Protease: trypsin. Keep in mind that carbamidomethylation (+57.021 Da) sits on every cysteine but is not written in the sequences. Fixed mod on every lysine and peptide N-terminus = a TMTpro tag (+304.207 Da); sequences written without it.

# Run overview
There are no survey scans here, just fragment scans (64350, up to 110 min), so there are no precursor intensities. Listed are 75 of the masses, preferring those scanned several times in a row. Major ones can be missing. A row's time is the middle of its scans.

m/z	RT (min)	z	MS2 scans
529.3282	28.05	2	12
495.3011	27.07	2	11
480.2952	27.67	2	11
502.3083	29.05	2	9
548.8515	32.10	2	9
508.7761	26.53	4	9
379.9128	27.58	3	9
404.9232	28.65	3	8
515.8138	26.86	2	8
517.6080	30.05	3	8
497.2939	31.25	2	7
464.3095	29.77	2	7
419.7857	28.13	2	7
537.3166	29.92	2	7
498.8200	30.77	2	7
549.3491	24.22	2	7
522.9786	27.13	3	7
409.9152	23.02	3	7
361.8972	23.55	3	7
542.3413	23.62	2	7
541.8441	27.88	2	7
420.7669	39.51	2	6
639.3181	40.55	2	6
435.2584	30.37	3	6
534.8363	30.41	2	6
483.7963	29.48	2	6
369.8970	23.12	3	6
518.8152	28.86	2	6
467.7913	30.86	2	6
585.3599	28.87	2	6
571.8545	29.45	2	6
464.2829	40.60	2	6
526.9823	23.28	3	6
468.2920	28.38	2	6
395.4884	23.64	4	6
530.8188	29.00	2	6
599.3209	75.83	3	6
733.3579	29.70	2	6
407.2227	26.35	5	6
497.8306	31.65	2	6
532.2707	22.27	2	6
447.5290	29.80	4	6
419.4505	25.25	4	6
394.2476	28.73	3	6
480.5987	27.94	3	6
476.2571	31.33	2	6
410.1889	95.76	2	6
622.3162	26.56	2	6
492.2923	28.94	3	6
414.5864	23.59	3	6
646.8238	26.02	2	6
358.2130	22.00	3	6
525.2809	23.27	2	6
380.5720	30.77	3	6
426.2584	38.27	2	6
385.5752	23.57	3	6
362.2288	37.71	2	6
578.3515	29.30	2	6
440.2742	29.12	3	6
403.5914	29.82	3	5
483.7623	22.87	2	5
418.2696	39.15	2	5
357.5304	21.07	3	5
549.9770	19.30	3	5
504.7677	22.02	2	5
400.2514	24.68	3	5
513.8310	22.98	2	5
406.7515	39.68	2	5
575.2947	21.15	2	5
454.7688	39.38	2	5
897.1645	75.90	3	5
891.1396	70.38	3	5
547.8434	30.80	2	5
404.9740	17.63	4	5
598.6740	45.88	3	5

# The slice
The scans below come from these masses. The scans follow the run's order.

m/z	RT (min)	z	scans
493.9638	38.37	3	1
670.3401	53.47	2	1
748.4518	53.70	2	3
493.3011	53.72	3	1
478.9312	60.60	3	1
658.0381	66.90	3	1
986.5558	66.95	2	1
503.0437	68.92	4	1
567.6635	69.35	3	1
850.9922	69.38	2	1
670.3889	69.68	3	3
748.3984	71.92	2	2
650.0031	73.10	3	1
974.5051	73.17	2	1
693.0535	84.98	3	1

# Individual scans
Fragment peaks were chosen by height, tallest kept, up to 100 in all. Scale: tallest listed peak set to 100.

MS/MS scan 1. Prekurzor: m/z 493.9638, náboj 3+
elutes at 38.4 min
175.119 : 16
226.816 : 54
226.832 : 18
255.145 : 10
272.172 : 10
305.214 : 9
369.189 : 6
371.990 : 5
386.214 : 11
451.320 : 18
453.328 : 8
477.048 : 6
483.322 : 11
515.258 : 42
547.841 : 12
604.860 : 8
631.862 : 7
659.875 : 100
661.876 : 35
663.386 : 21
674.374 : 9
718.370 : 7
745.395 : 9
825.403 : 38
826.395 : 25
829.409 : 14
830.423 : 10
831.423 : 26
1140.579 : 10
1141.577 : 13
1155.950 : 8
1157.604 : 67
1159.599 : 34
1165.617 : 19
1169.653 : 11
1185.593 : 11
What it could be:
- LKN(deam)ENPR (secure)
Interpreted peaks:
m/z 175.12: y1
m/z 255.15: y2-NH3
m/z 272.17: y2
m/z 305.21: cleaved tag
m/z 369.19: y3-NH3
m/z 386.21: y3
m/z 483.32: b3++
m/z 515.26: y4
m/z 547.84: b4++
m/z 604.86: b5++

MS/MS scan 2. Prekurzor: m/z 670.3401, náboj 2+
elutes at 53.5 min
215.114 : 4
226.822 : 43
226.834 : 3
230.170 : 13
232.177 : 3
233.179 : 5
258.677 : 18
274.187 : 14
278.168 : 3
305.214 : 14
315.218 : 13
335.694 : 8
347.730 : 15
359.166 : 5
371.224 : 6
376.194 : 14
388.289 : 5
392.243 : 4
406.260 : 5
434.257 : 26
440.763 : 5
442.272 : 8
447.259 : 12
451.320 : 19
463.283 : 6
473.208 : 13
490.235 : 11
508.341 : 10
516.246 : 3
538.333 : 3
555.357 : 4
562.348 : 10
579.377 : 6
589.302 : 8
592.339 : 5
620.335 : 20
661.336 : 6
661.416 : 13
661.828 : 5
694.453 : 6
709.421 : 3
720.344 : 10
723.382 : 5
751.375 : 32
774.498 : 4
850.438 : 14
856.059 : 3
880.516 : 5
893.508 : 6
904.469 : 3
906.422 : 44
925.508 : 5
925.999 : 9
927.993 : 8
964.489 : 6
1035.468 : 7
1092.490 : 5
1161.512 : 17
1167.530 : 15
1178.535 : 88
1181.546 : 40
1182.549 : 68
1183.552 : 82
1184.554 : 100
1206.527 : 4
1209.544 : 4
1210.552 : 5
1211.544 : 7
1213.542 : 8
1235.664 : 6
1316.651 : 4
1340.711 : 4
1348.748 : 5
What it could be:
- EWMVNGSGR (secure)
Interpreted peaks:
m/z 215.11: y2-NH3
m/z 305.21: cleaved tag
m/z 359.17: y4-NH3
m/z 376.19: y4
m/z 406.26: a1
m/z 434.26: b1
m/z 473.21: y5-NH3
m/z 490.24: y5
m/z 589.30: y6
m/z 592.34: a2
m/z 620.34: b2
m/z 661.34: precursor-H2O++
m/z 661.83: precursor-NH3++
m/z 720.34: y7
m/z 723.38: a3
m/z 751.38: b3
m/z 850.44: b4
m/z 906.42: y8
m/z 964.49: b5
Further peaks fit a co-eluting peptide: HLDLMTDADSRK [z=3] - y1 451.32, b2 555.36, y3 694.45, y5 880.52, b9 1316.65, y9 1340.71

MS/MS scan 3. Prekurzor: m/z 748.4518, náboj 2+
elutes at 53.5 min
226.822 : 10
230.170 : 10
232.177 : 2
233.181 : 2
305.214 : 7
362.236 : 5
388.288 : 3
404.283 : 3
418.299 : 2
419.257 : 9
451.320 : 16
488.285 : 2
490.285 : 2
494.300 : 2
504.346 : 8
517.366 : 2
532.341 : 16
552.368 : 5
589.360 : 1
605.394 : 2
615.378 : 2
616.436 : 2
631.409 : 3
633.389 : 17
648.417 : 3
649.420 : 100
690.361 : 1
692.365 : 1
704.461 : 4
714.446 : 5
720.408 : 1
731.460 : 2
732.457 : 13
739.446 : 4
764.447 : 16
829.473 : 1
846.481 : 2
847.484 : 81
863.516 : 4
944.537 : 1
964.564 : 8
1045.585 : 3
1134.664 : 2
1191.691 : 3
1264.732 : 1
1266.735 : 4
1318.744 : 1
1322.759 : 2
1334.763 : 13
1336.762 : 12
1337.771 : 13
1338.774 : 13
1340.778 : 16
What it could be:
- GGITVDPTK (secure)
Interpreted peaks:
m/z 305.21: cleaved tag
m/z 362.24: b1
m/z 419.26: b2
m/z 451.32: y1
m/z 504.35: a3
m/z 532.34: b3
m/z 552.37: y2
m/z 605.39: a4
m/z 615.38: b4-H2O
m/z 631.41: y3-H2O
m/z 633.39: b4
m/z 649.42: y3
m/z 704.46: a5
m/z 714.45: b5-H2O
m/z 732.46: b5
m/z 739.45: precursor-H2O++
m/z 764.45: y4
m/z 829.47: b6-H2O
m/z 846.48: y5-NH3
m/z 847.48: b6
m/z 863.52: y5
m/z 944.54: b7
m/z 964.56: y6
m/z 1045.59: b8
m/z 1134.66: y8

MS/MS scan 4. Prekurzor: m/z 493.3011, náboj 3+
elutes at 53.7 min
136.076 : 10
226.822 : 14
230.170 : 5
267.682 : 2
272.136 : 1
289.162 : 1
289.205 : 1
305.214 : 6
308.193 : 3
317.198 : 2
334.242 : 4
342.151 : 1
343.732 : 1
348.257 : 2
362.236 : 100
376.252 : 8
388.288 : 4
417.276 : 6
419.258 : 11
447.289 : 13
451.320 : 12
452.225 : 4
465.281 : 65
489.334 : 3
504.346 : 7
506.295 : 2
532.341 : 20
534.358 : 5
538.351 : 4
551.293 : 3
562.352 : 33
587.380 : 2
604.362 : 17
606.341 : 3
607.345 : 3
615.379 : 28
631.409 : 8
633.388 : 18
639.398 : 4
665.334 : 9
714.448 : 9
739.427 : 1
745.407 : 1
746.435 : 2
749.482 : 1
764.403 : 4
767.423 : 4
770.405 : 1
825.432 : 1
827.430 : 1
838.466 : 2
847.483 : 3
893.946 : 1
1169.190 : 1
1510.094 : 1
Against scan 3, the neutral mass is about 18.01 Da lighter. Recurring here: that scan's b1, b2, b3, b4, b6 and y1. Shifted by that mass: that scan's y2 to 534.36, y3 to 631.41, y4 to 746.44.
What it could be:
- GGITVDPT(-h2o)K (probable)
Interpreted peaks:
m/z 267.68: y2++
m/z 305.21: cleaved tag
m/z 334.24: a1
m/z 362.24: b1
m/z 419.26: b2
m/z 451.32: y1
m/z 504.35: a3
m/z 532.34: b3
m/z 534.36: y2
m/z 615.38: b4-H2O
m/z 631.41: y3
m/z 633.39: b4
m/z 714.45: b5-H2O
m/z 746.44: y4
m/z 847.48: b6

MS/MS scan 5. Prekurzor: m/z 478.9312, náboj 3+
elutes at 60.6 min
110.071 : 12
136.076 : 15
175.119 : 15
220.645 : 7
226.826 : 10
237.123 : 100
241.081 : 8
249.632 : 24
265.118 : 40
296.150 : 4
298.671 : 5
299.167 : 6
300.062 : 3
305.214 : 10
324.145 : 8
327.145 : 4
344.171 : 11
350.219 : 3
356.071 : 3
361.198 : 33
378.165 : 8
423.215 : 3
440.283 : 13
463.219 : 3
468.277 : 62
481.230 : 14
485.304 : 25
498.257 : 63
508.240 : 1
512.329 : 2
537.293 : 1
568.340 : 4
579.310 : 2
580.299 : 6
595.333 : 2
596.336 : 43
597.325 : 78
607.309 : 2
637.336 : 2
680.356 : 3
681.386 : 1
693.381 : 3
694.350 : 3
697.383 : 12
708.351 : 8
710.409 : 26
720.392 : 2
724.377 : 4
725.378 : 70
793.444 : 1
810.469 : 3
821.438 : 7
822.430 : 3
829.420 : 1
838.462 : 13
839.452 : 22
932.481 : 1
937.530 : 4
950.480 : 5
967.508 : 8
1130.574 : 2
What it could be:
- YQEIVHWR (secure)
Interpreted peaks:
m/z 110.07: imm(H)
m/z 136.08: imm(Y)
m/z 175.12: y1
m/z 249.63: y3++
m/z 296.15: int(HW-CO)
m/z 299.17: y4++
m/z 305.21: cleaved tag
m/z 324.15: int(HW)
m/z 344.17: y2-NH3
m/z 350.22: int(IVH)
m/z 361.20: y2
m/z 423.22: int(VHW)
m/z 440.28: a1
m/z 468.28: b1
m/z 481.23: y3-NH3
m/z 498.26: y3
m/z 568.34: a2
m/z 579.31: b2-NH3
m/z 580.30: y4-NH3
m/z 596.34: b2
m/z 597.33: y4
m/z 693.38: y5-NH3
m/z 697.38: a3
m/z 708.35: b3-NH3
m/z 710.41: y5
m/z 725.38: b3
m/z 810.47: a4
m/z 821.44: b4-NH3
m/z 822.43: y6-NH3
m/z 838.46: b4
m/z 839.45: y6
m/z 937.53: b5
m/z 950.48: y7-NH3
m/z 967.51: y7

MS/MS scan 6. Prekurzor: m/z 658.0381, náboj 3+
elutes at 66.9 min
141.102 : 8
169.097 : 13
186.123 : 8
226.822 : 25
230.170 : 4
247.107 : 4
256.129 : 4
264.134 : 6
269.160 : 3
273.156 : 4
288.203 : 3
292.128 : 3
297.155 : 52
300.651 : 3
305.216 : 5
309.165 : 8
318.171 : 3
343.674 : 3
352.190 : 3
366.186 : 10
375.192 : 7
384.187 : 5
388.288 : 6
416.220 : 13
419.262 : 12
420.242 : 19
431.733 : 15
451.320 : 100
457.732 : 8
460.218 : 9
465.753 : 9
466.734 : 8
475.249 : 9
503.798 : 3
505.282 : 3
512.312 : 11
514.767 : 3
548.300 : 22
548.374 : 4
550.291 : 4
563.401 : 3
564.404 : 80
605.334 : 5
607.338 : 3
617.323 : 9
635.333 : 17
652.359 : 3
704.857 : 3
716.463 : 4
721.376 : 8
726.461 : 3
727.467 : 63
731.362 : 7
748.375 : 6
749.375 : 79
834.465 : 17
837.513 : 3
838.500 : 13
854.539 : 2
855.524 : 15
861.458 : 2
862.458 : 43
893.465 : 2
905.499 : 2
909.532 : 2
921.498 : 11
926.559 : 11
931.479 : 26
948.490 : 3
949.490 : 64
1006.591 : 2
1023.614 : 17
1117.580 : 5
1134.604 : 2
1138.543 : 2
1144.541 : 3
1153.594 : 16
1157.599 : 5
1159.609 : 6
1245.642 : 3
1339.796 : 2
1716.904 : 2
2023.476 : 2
What it could be:
- DQSNLSPAQYLK (secure)
Interpreted peaks:
m/z 141.10: int(PA-CO)
m/z 169.10: int(PA)
m/z 256.13: int(SPA)
m/z 264.13: int(QY-CO)
m/z 292.13: int(QY)
m/z 297.16: int(PAQ)
m/z 305.22: cleaved tag
m/z 384.19: int(SPAQ)
m/z 420.24: b1
m/z 451.32: y1
m/z 460.22: int(PAQY)
m/z 503.80: y6-NH3++
m/z 512.31: y6++
m/z 548.30: b2
m/z 564.40: y2
m/z 607.34: a3
m/z 617.32: b3-H2O
m/z 635.33: b3
m/z 652.36: precursor-NH3+++
m/z 721.38: a4
m/z 727.47: y3
m/z 731.36: b4-H2O
m/z 749.38: b4
m/z 834.47: a5
m/z 837.51: y4-H2O
m/z 838.50: y4-NH3
m/z 855.52: y4
m/z 862.46: b5
m/z 909.53: y5-NH3
m/z 921.50: a6
m/z 926.56: y5
m/z 931.48: b6-H2O
m/z 949.49: b6
m/z 1006.59: y6-NH3
m/z 1023.61: y6
m/z 1117.58: b8
m/z 1245.64: b9

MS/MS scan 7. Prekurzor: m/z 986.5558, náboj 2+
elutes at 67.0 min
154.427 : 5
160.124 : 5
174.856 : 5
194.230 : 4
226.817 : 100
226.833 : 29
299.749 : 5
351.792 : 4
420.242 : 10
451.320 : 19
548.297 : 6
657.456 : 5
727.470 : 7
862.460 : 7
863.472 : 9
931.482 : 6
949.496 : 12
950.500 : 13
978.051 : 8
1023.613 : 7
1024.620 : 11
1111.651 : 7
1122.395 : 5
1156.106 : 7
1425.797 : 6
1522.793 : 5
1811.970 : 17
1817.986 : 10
Same neutral mass as scan 6, in a different charge state and at about the same time. Shared peaks include that scan's b1, b2, b5, b6, y1, y3 and y6.
What it could be:
- DQSNLSPAQYLK (secure)
Interpreted peaks:
m/z 420.24: b1
m/z 451.32: y1
m/z 548.30: b2
m/z 727.47: y3
m/z 862.46: b5
m/z 931.48: b6-H2O
m/z 949.50: b6
m/z 950.50: b6 isotope
m/z 978.05: precursor-NH3++
m/z 1023.61: y6

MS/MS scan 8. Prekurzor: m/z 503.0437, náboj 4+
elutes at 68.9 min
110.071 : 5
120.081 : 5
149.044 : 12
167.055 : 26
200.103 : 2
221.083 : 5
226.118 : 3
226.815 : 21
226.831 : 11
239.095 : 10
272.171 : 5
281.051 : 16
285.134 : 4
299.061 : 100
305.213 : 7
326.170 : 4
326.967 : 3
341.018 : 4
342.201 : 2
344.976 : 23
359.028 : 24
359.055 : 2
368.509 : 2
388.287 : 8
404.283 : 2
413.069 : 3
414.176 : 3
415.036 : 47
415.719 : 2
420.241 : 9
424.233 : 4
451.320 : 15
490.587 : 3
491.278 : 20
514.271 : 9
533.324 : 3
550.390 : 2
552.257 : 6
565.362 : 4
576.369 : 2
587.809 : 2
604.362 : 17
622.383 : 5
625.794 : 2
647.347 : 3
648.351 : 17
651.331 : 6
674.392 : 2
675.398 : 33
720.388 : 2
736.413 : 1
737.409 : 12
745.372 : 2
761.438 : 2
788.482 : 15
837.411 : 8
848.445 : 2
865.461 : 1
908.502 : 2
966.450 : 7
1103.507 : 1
What it could be:
- ADIAIIATAQN(deam)GNK (probable)
Interpreted peaks:
m/z 305.21: cleaved tag
m/z 451.32: y1
m/z 491.28: b2
m/z 565.36: y2
m/z 576.37: a3
m/z 604.36: b3
m/z 622.38: y3
m/z 675.40: b4
m/z 720.39: y4-NH3
m/z 737.41: y4
m/z 788.48: b5
m/z 848.45: y5-NH3
m/z 865.46: y5

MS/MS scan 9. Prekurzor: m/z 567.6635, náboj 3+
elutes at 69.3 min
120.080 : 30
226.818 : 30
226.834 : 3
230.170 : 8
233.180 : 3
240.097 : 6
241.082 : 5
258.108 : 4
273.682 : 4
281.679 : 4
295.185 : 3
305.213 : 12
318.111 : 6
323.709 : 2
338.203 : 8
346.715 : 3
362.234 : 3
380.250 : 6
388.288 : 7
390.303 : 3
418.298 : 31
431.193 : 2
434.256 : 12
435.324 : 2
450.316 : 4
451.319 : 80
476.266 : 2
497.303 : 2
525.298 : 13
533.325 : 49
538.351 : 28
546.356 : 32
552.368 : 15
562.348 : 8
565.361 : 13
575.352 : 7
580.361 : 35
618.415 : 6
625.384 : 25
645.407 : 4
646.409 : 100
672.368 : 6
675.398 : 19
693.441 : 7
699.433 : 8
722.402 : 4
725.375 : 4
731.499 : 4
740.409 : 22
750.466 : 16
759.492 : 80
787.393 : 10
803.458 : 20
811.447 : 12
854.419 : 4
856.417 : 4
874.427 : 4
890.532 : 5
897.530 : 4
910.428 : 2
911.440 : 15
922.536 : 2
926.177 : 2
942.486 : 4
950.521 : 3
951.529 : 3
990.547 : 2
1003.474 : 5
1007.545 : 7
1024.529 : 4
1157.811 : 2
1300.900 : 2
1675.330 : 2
What it could be:
- EVILMADSSK (secure)
Interpreted peaks:
m/z 305.21: cleaved tag
m/z 318.11: int(MAD)
m/z 431.19: int(LMAD)
m/z 434.26: b1
m/z 451.32: y1
m/z 533.33: b2
m/z 538.35: y2
m/z 618.42: a3
m/z 625.38: y3
m/z 646.41: b3
m/z 722.40: y4-H2O
m/z 731.50: a4
m/z 740.41: y4
m/z 759.49: b4
m/z 811.45: y5
m/z 890.53: b5
m/z 942.49: y6

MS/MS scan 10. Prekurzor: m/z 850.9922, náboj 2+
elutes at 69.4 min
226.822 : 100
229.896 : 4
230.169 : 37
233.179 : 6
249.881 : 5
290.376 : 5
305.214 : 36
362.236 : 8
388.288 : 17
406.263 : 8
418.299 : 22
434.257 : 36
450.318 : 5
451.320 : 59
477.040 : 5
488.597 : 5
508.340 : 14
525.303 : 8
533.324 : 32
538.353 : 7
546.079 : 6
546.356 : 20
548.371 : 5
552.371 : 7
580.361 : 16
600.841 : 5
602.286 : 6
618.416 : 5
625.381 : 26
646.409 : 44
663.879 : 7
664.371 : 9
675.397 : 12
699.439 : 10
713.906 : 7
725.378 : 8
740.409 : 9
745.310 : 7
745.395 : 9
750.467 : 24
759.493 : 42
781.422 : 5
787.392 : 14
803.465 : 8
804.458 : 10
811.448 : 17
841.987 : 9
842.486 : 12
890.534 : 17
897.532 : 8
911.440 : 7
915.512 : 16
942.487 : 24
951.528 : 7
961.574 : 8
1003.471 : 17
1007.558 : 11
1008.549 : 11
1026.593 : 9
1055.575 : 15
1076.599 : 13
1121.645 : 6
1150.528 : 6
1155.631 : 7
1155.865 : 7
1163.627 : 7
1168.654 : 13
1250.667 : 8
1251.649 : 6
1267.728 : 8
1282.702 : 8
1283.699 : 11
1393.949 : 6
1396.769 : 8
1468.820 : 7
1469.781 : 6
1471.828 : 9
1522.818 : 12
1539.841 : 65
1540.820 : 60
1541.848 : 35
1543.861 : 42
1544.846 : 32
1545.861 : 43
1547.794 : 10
The same neutral mass as scan 9, at another charge and at about the same time. The peaks in common include that scan's b4, b5, y1, y2, y3, y4, y5 and y6.
What it could be:
- EVILMADSSK (secure)
Interpreted peaks:
m/z 305.21: cleaved tag
m/z 406.26: a1
m/z 434.26: b1
m/z 451.32: y1
m/z 533.32: b2
m/z 538.35: y2
m/z 618.42: a3
m/z 625.38: y3
m/z 646.41: b3
m/z 740.41: y4
m/z 759.49: b4
m/z 811.45: y5
m/z 841.99: precursor-H2O++
m/z 842.49: precursor-NH3++
m/z 890.53: b5
m/z 942.49: y6
m/z 961.57: b6
m/z 1055.58: y7
m/z 1076.60: b7
m/z 1163.63: b8
m/z 1168.65: y8
m/z 1250.67: b9
m/z 1267.73: y9

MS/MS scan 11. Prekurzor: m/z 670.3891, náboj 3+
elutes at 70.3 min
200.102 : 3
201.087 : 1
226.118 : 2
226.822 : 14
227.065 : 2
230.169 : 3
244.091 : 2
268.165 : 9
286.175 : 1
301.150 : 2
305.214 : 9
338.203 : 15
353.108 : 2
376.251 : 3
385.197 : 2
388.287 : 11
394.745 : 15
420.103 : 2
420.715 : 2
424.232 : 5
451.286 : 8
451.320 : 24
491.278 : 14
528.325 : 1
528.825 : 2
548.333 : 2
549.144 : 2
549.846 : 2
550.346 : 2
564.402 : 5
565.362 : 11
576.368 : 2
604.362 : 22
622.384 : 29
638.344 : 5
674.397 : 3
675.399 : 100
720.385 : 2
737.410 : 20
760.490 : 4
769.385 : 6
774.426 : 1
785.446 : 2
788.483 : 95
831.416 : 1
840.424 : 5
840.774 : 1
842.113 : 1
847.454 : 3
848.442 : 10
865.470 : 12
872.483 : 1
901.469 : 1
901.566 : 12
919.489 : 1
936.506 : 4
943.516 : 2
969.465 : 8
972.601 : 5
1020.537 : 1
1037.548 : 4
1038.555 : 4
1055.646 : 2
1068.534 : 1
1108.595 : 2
The same neutral mass as scan 8, at another charge. The peaks in common include scan 8's b3, b4, b5, y1, y2, y3, y4 and y5.
What it could be:
- ADIAIIATAQN(deam)GNK (secure)
Interpreted peaks:
m/z 200.10: int(AQ)
m/z 244.09: int(QN(deam))
m/z 268.17: int(IAT-H2O)
m/z 286.18: int(IAT)
m/z 301.15: int(TAQ)
m/z 305.21: cleaved tag
m/z 376.25: b1
m/z 451.32: y1
m/z 491.28: b2
m/z 548.33: y2-NH3
m/z 565.36: y2
m/z 576.37: a3
m/z 604.36: b3
m/z 622.38: y3
m/z 675.40: b4
m/z 720.39: y4-NH3
m/z 737.41: y4
m/z 760.49: a5
m/z 788.48: b5
m/z 848.44: y5-NH3
m/z 865.47: y5
m/z 901.57: b6
m/z 936.51: y6
m/z 972.60: b7
m/z 1037.55: y7
m/z 1038.56: y7 isotope
m/z 1055.65: b8-H2O
m/z 1108.60: y8

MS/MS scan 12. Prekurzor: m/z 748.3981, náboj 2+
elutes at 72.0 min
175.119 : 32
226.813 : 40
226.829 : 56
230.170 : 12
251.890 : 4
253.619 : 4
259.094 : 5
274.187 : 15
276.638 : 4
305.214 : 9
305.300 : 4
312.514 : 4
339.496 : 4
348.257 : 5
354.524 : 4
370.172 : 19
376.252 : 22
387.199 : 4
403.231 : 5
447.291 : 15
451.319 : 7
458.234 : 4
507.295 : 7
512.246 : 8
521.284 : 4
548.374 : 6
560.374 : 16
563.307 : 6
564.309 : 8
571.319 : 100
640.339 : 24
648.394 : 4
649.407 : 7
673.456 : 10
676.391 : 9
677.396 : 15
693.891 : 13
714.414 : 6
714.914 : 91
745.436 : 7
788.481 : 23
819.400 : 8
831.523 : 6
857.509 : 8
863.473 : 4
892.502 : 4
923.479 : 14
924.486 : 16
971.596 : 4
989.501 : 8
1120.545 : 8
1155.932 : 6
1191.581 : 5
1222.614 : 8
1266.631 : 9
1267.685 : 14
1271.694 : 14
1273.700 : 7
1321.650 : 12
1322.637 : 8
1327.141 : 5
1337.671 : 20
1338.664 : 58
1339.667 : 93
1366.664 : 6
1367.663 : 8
What it could be:
- AMGIWTEEVR (secure)
Interpreted peaks:
m/z 175.12: y1
m/z 274.19: y2
m/z 305.21: cleaved tag
m/z 348.26: a1
m/z 376.25: b1
m/z 403.23: y3
m/z 458.23: y7-NH3++
m/z 507.30: b2
m/z 564.31: b3
m/z 649.41: a4
m/z 677.40: b4
m/z 819.40: y6
m/z 863.47: b5
m/z 989.50: y8
m/z 1120.55: y9
m/z 1222.61: b8

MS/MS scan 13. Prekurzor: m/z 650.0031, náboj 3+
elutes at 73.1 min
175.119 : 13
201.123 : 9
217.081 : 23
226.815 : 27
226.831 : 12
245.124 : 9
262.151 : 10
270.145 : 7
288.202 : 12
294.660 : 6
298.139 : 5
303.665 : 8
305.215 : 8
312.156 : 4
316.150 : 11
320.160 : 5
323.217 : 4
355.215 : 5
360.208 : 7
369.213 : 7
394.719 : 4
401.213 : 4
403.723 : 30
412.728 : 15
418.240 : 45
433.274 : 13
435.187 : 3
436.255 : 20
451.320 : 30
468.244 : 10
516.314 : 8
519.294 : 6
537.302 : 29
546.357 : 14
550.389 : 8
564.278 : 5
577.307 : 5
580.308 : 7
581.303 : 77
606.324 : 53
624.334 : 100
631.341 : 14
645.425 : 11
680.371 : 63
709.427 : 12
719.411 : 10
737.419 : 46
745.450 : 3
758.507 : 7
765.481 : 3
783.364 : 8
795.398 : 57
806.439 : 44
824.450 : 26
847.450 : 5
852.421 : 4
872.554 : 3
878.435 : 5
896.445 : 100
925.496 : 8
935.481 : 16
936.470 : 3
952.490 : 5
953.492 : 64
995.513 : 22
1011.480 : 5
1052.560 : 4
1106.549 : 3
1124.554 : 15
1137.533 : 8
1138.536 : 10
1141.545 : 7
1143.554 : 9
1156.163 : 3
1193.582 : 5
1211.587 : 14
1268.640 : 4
What it could be:
- MTSISEVTDVYGVSR (secure)
Interpreted peaks:
m/z 175.12: y1
m/z 201.12: int(SI)
m/z 217.08: int(SE)
m/z 245.12: y2-NH3
m/z 262.15: y2
m/z 298.14: int(SEV-H2O)
m/z 305.22: cleaved tag
m/z 316.15: int(SEV)
m/z 320.16: int(VYG)
m/z 401.21: y4-NH3
m/z 418.24: y4
m/z 435.19: int(DVYG)
m/z 436.26: b1
m/z 519.29: b2-H2O
m/z 537.30: b2
m/z 564.28: y5-NH3
m/z 581.30: y5
m/z 606.32: b3-H2O
m/z 624.33: b3
m/z 680.37: y6
m/z 709.43: a4
m/z 719.41: b4-H2O
m/z 737.42: b4
m/z 795.40: y7
m/z 806.44: b5-H2O
m/z 824.45: b5
m/z 878.44: y8-H2O
m/z 896.45: y8
m/z 925.50: a6
m/z 935.48: b6-H2O
m/z 953.49: b6
m/z 995.51: y9
m/z 1052.56: b7
m/z 1106.55: y10-H2O
m/z 1124.55: y10
m/z 1193.58: y11-H2O
m/z 1211.59: y11
m/z 1268.64: b9

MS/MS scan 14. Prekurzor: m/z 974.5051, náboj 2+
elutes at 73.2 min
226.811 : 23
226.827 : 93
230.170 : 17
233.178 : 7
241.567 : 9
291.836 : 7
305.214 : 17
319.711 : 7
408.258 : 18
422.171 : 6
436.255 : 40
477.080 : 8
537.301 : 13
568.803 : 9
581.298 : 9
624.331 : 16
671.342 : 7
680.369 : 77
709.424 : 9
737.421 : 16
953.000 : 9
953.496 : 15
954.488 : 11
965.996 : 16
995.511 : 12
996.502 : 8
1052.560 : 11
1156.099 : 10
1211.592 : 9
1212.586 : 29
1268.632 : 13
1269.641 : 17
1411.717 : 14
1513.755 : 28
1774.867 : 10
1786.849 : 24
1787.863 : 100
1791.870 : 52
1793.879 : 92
The same neutral mass as scan 13, in a different charge state and at about the same time. Shared peaks include that scan's b4, b6, b7, b9, y5, y6, y9 and y11.
What it could be:
- MTSISEVTDVYGVSR (secure)
Interpreted peaks:
m/z 305.21: cleaved tag
m/z 408.26: a1
m/z 436.26: b1
m/z 537.30: b2
m/z 581.30: y5
m/z 624.33: b3
m/z 680.37: y6
m/z 709.42: a4
m/z 737.42: b4
m/z 953.50: b6
m/z 966.00: precursor-NH3++
m/z 995.51: y9
m/z 1052.56: b7
m/z 1211.59: y11
m/z 1268.63: b9
m/z 1269.64: b9 isotope
m/z 1411.72: y13

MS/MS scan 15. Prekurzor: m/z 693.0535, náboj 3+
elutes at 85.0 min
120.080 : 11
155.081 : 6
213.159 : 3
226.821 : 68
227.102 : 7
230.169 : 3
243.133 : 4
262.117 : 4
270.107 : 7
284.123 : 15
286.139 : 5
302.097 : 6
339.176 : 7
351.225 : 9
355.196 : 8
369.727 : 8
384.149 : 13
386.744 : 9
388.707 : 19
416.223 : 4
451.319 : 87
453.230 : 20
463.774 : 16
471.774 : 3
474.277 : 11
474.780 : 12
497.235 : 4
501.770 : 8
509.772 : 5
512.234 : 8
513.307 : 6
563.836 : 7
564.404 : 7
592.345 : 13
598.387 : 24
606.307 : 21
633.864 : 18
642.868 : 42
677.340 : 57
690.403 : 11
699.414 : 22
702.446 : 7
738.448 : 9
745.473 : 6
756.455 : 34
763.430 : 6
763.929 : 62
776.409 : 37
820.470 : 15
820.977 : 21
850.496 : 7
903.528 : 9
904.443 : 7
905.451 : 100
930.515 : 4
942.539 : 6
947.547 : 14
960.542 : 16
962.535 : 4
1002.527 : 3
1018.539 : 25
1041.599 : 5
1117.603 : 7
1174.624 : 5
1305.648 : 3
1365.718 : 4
What it could be:
- EGDAVQ(deam)LVGFGTFK (secure)
Interpreted peaks:
m/z 120.08: imm(F)
m/z 213.16: int(LV)
m/z 243.13: int(Q(deam)L)
m/z 262.12: int(GFG)
m/z 286.14: int(DAV)
m/z 369.73: y4-H2O++
m/z 451.32: y1
m/z 471.77: y6-H2O++
m/z 598.39: y2
m/z 606.31: b3
m/z 677.34: b4
m/z 738.45: y4-H2O
m/z 756.46: y4
m/z 776.41: b5
m/z 903.53: y5
m/z 905.45: b6
m/z 942.54: y6-H2O
m/z 960.54: y6
m/z 1018.54: b7
m/z 1041.60: y7-H2O
m/z 1117.60: b8
m/z 1174.62: b9

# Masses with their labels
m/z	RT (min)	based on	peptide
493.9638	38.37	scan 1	LKN(deam)ENPR
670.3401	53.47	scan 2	EWMVNGSGR
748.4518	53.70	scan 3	GGITVDPTK
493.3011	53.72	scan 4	GGITVDPT(-h2o)K
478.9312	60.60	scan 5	YQEIVHWR
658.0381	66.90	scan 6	DQSNLSPAQYLK
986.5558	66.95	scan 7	DQSNLSPAQYLK
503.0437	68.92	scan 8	ADIAIIATAQN(deam)GNK
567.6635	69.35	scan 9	EVILMADSSK
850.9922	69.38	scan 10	EVILMADSSK
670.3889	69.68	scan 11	ADIAIIATAQN(deam)GNK
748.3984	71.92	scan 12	AMGIWTEEVR
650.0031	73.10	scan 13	MTSISEVTDVYGVSR
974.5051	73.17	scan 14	MTSISEVTDVYGVSR
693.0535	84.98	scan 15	EGDAVQ(deam)LVGFGTFK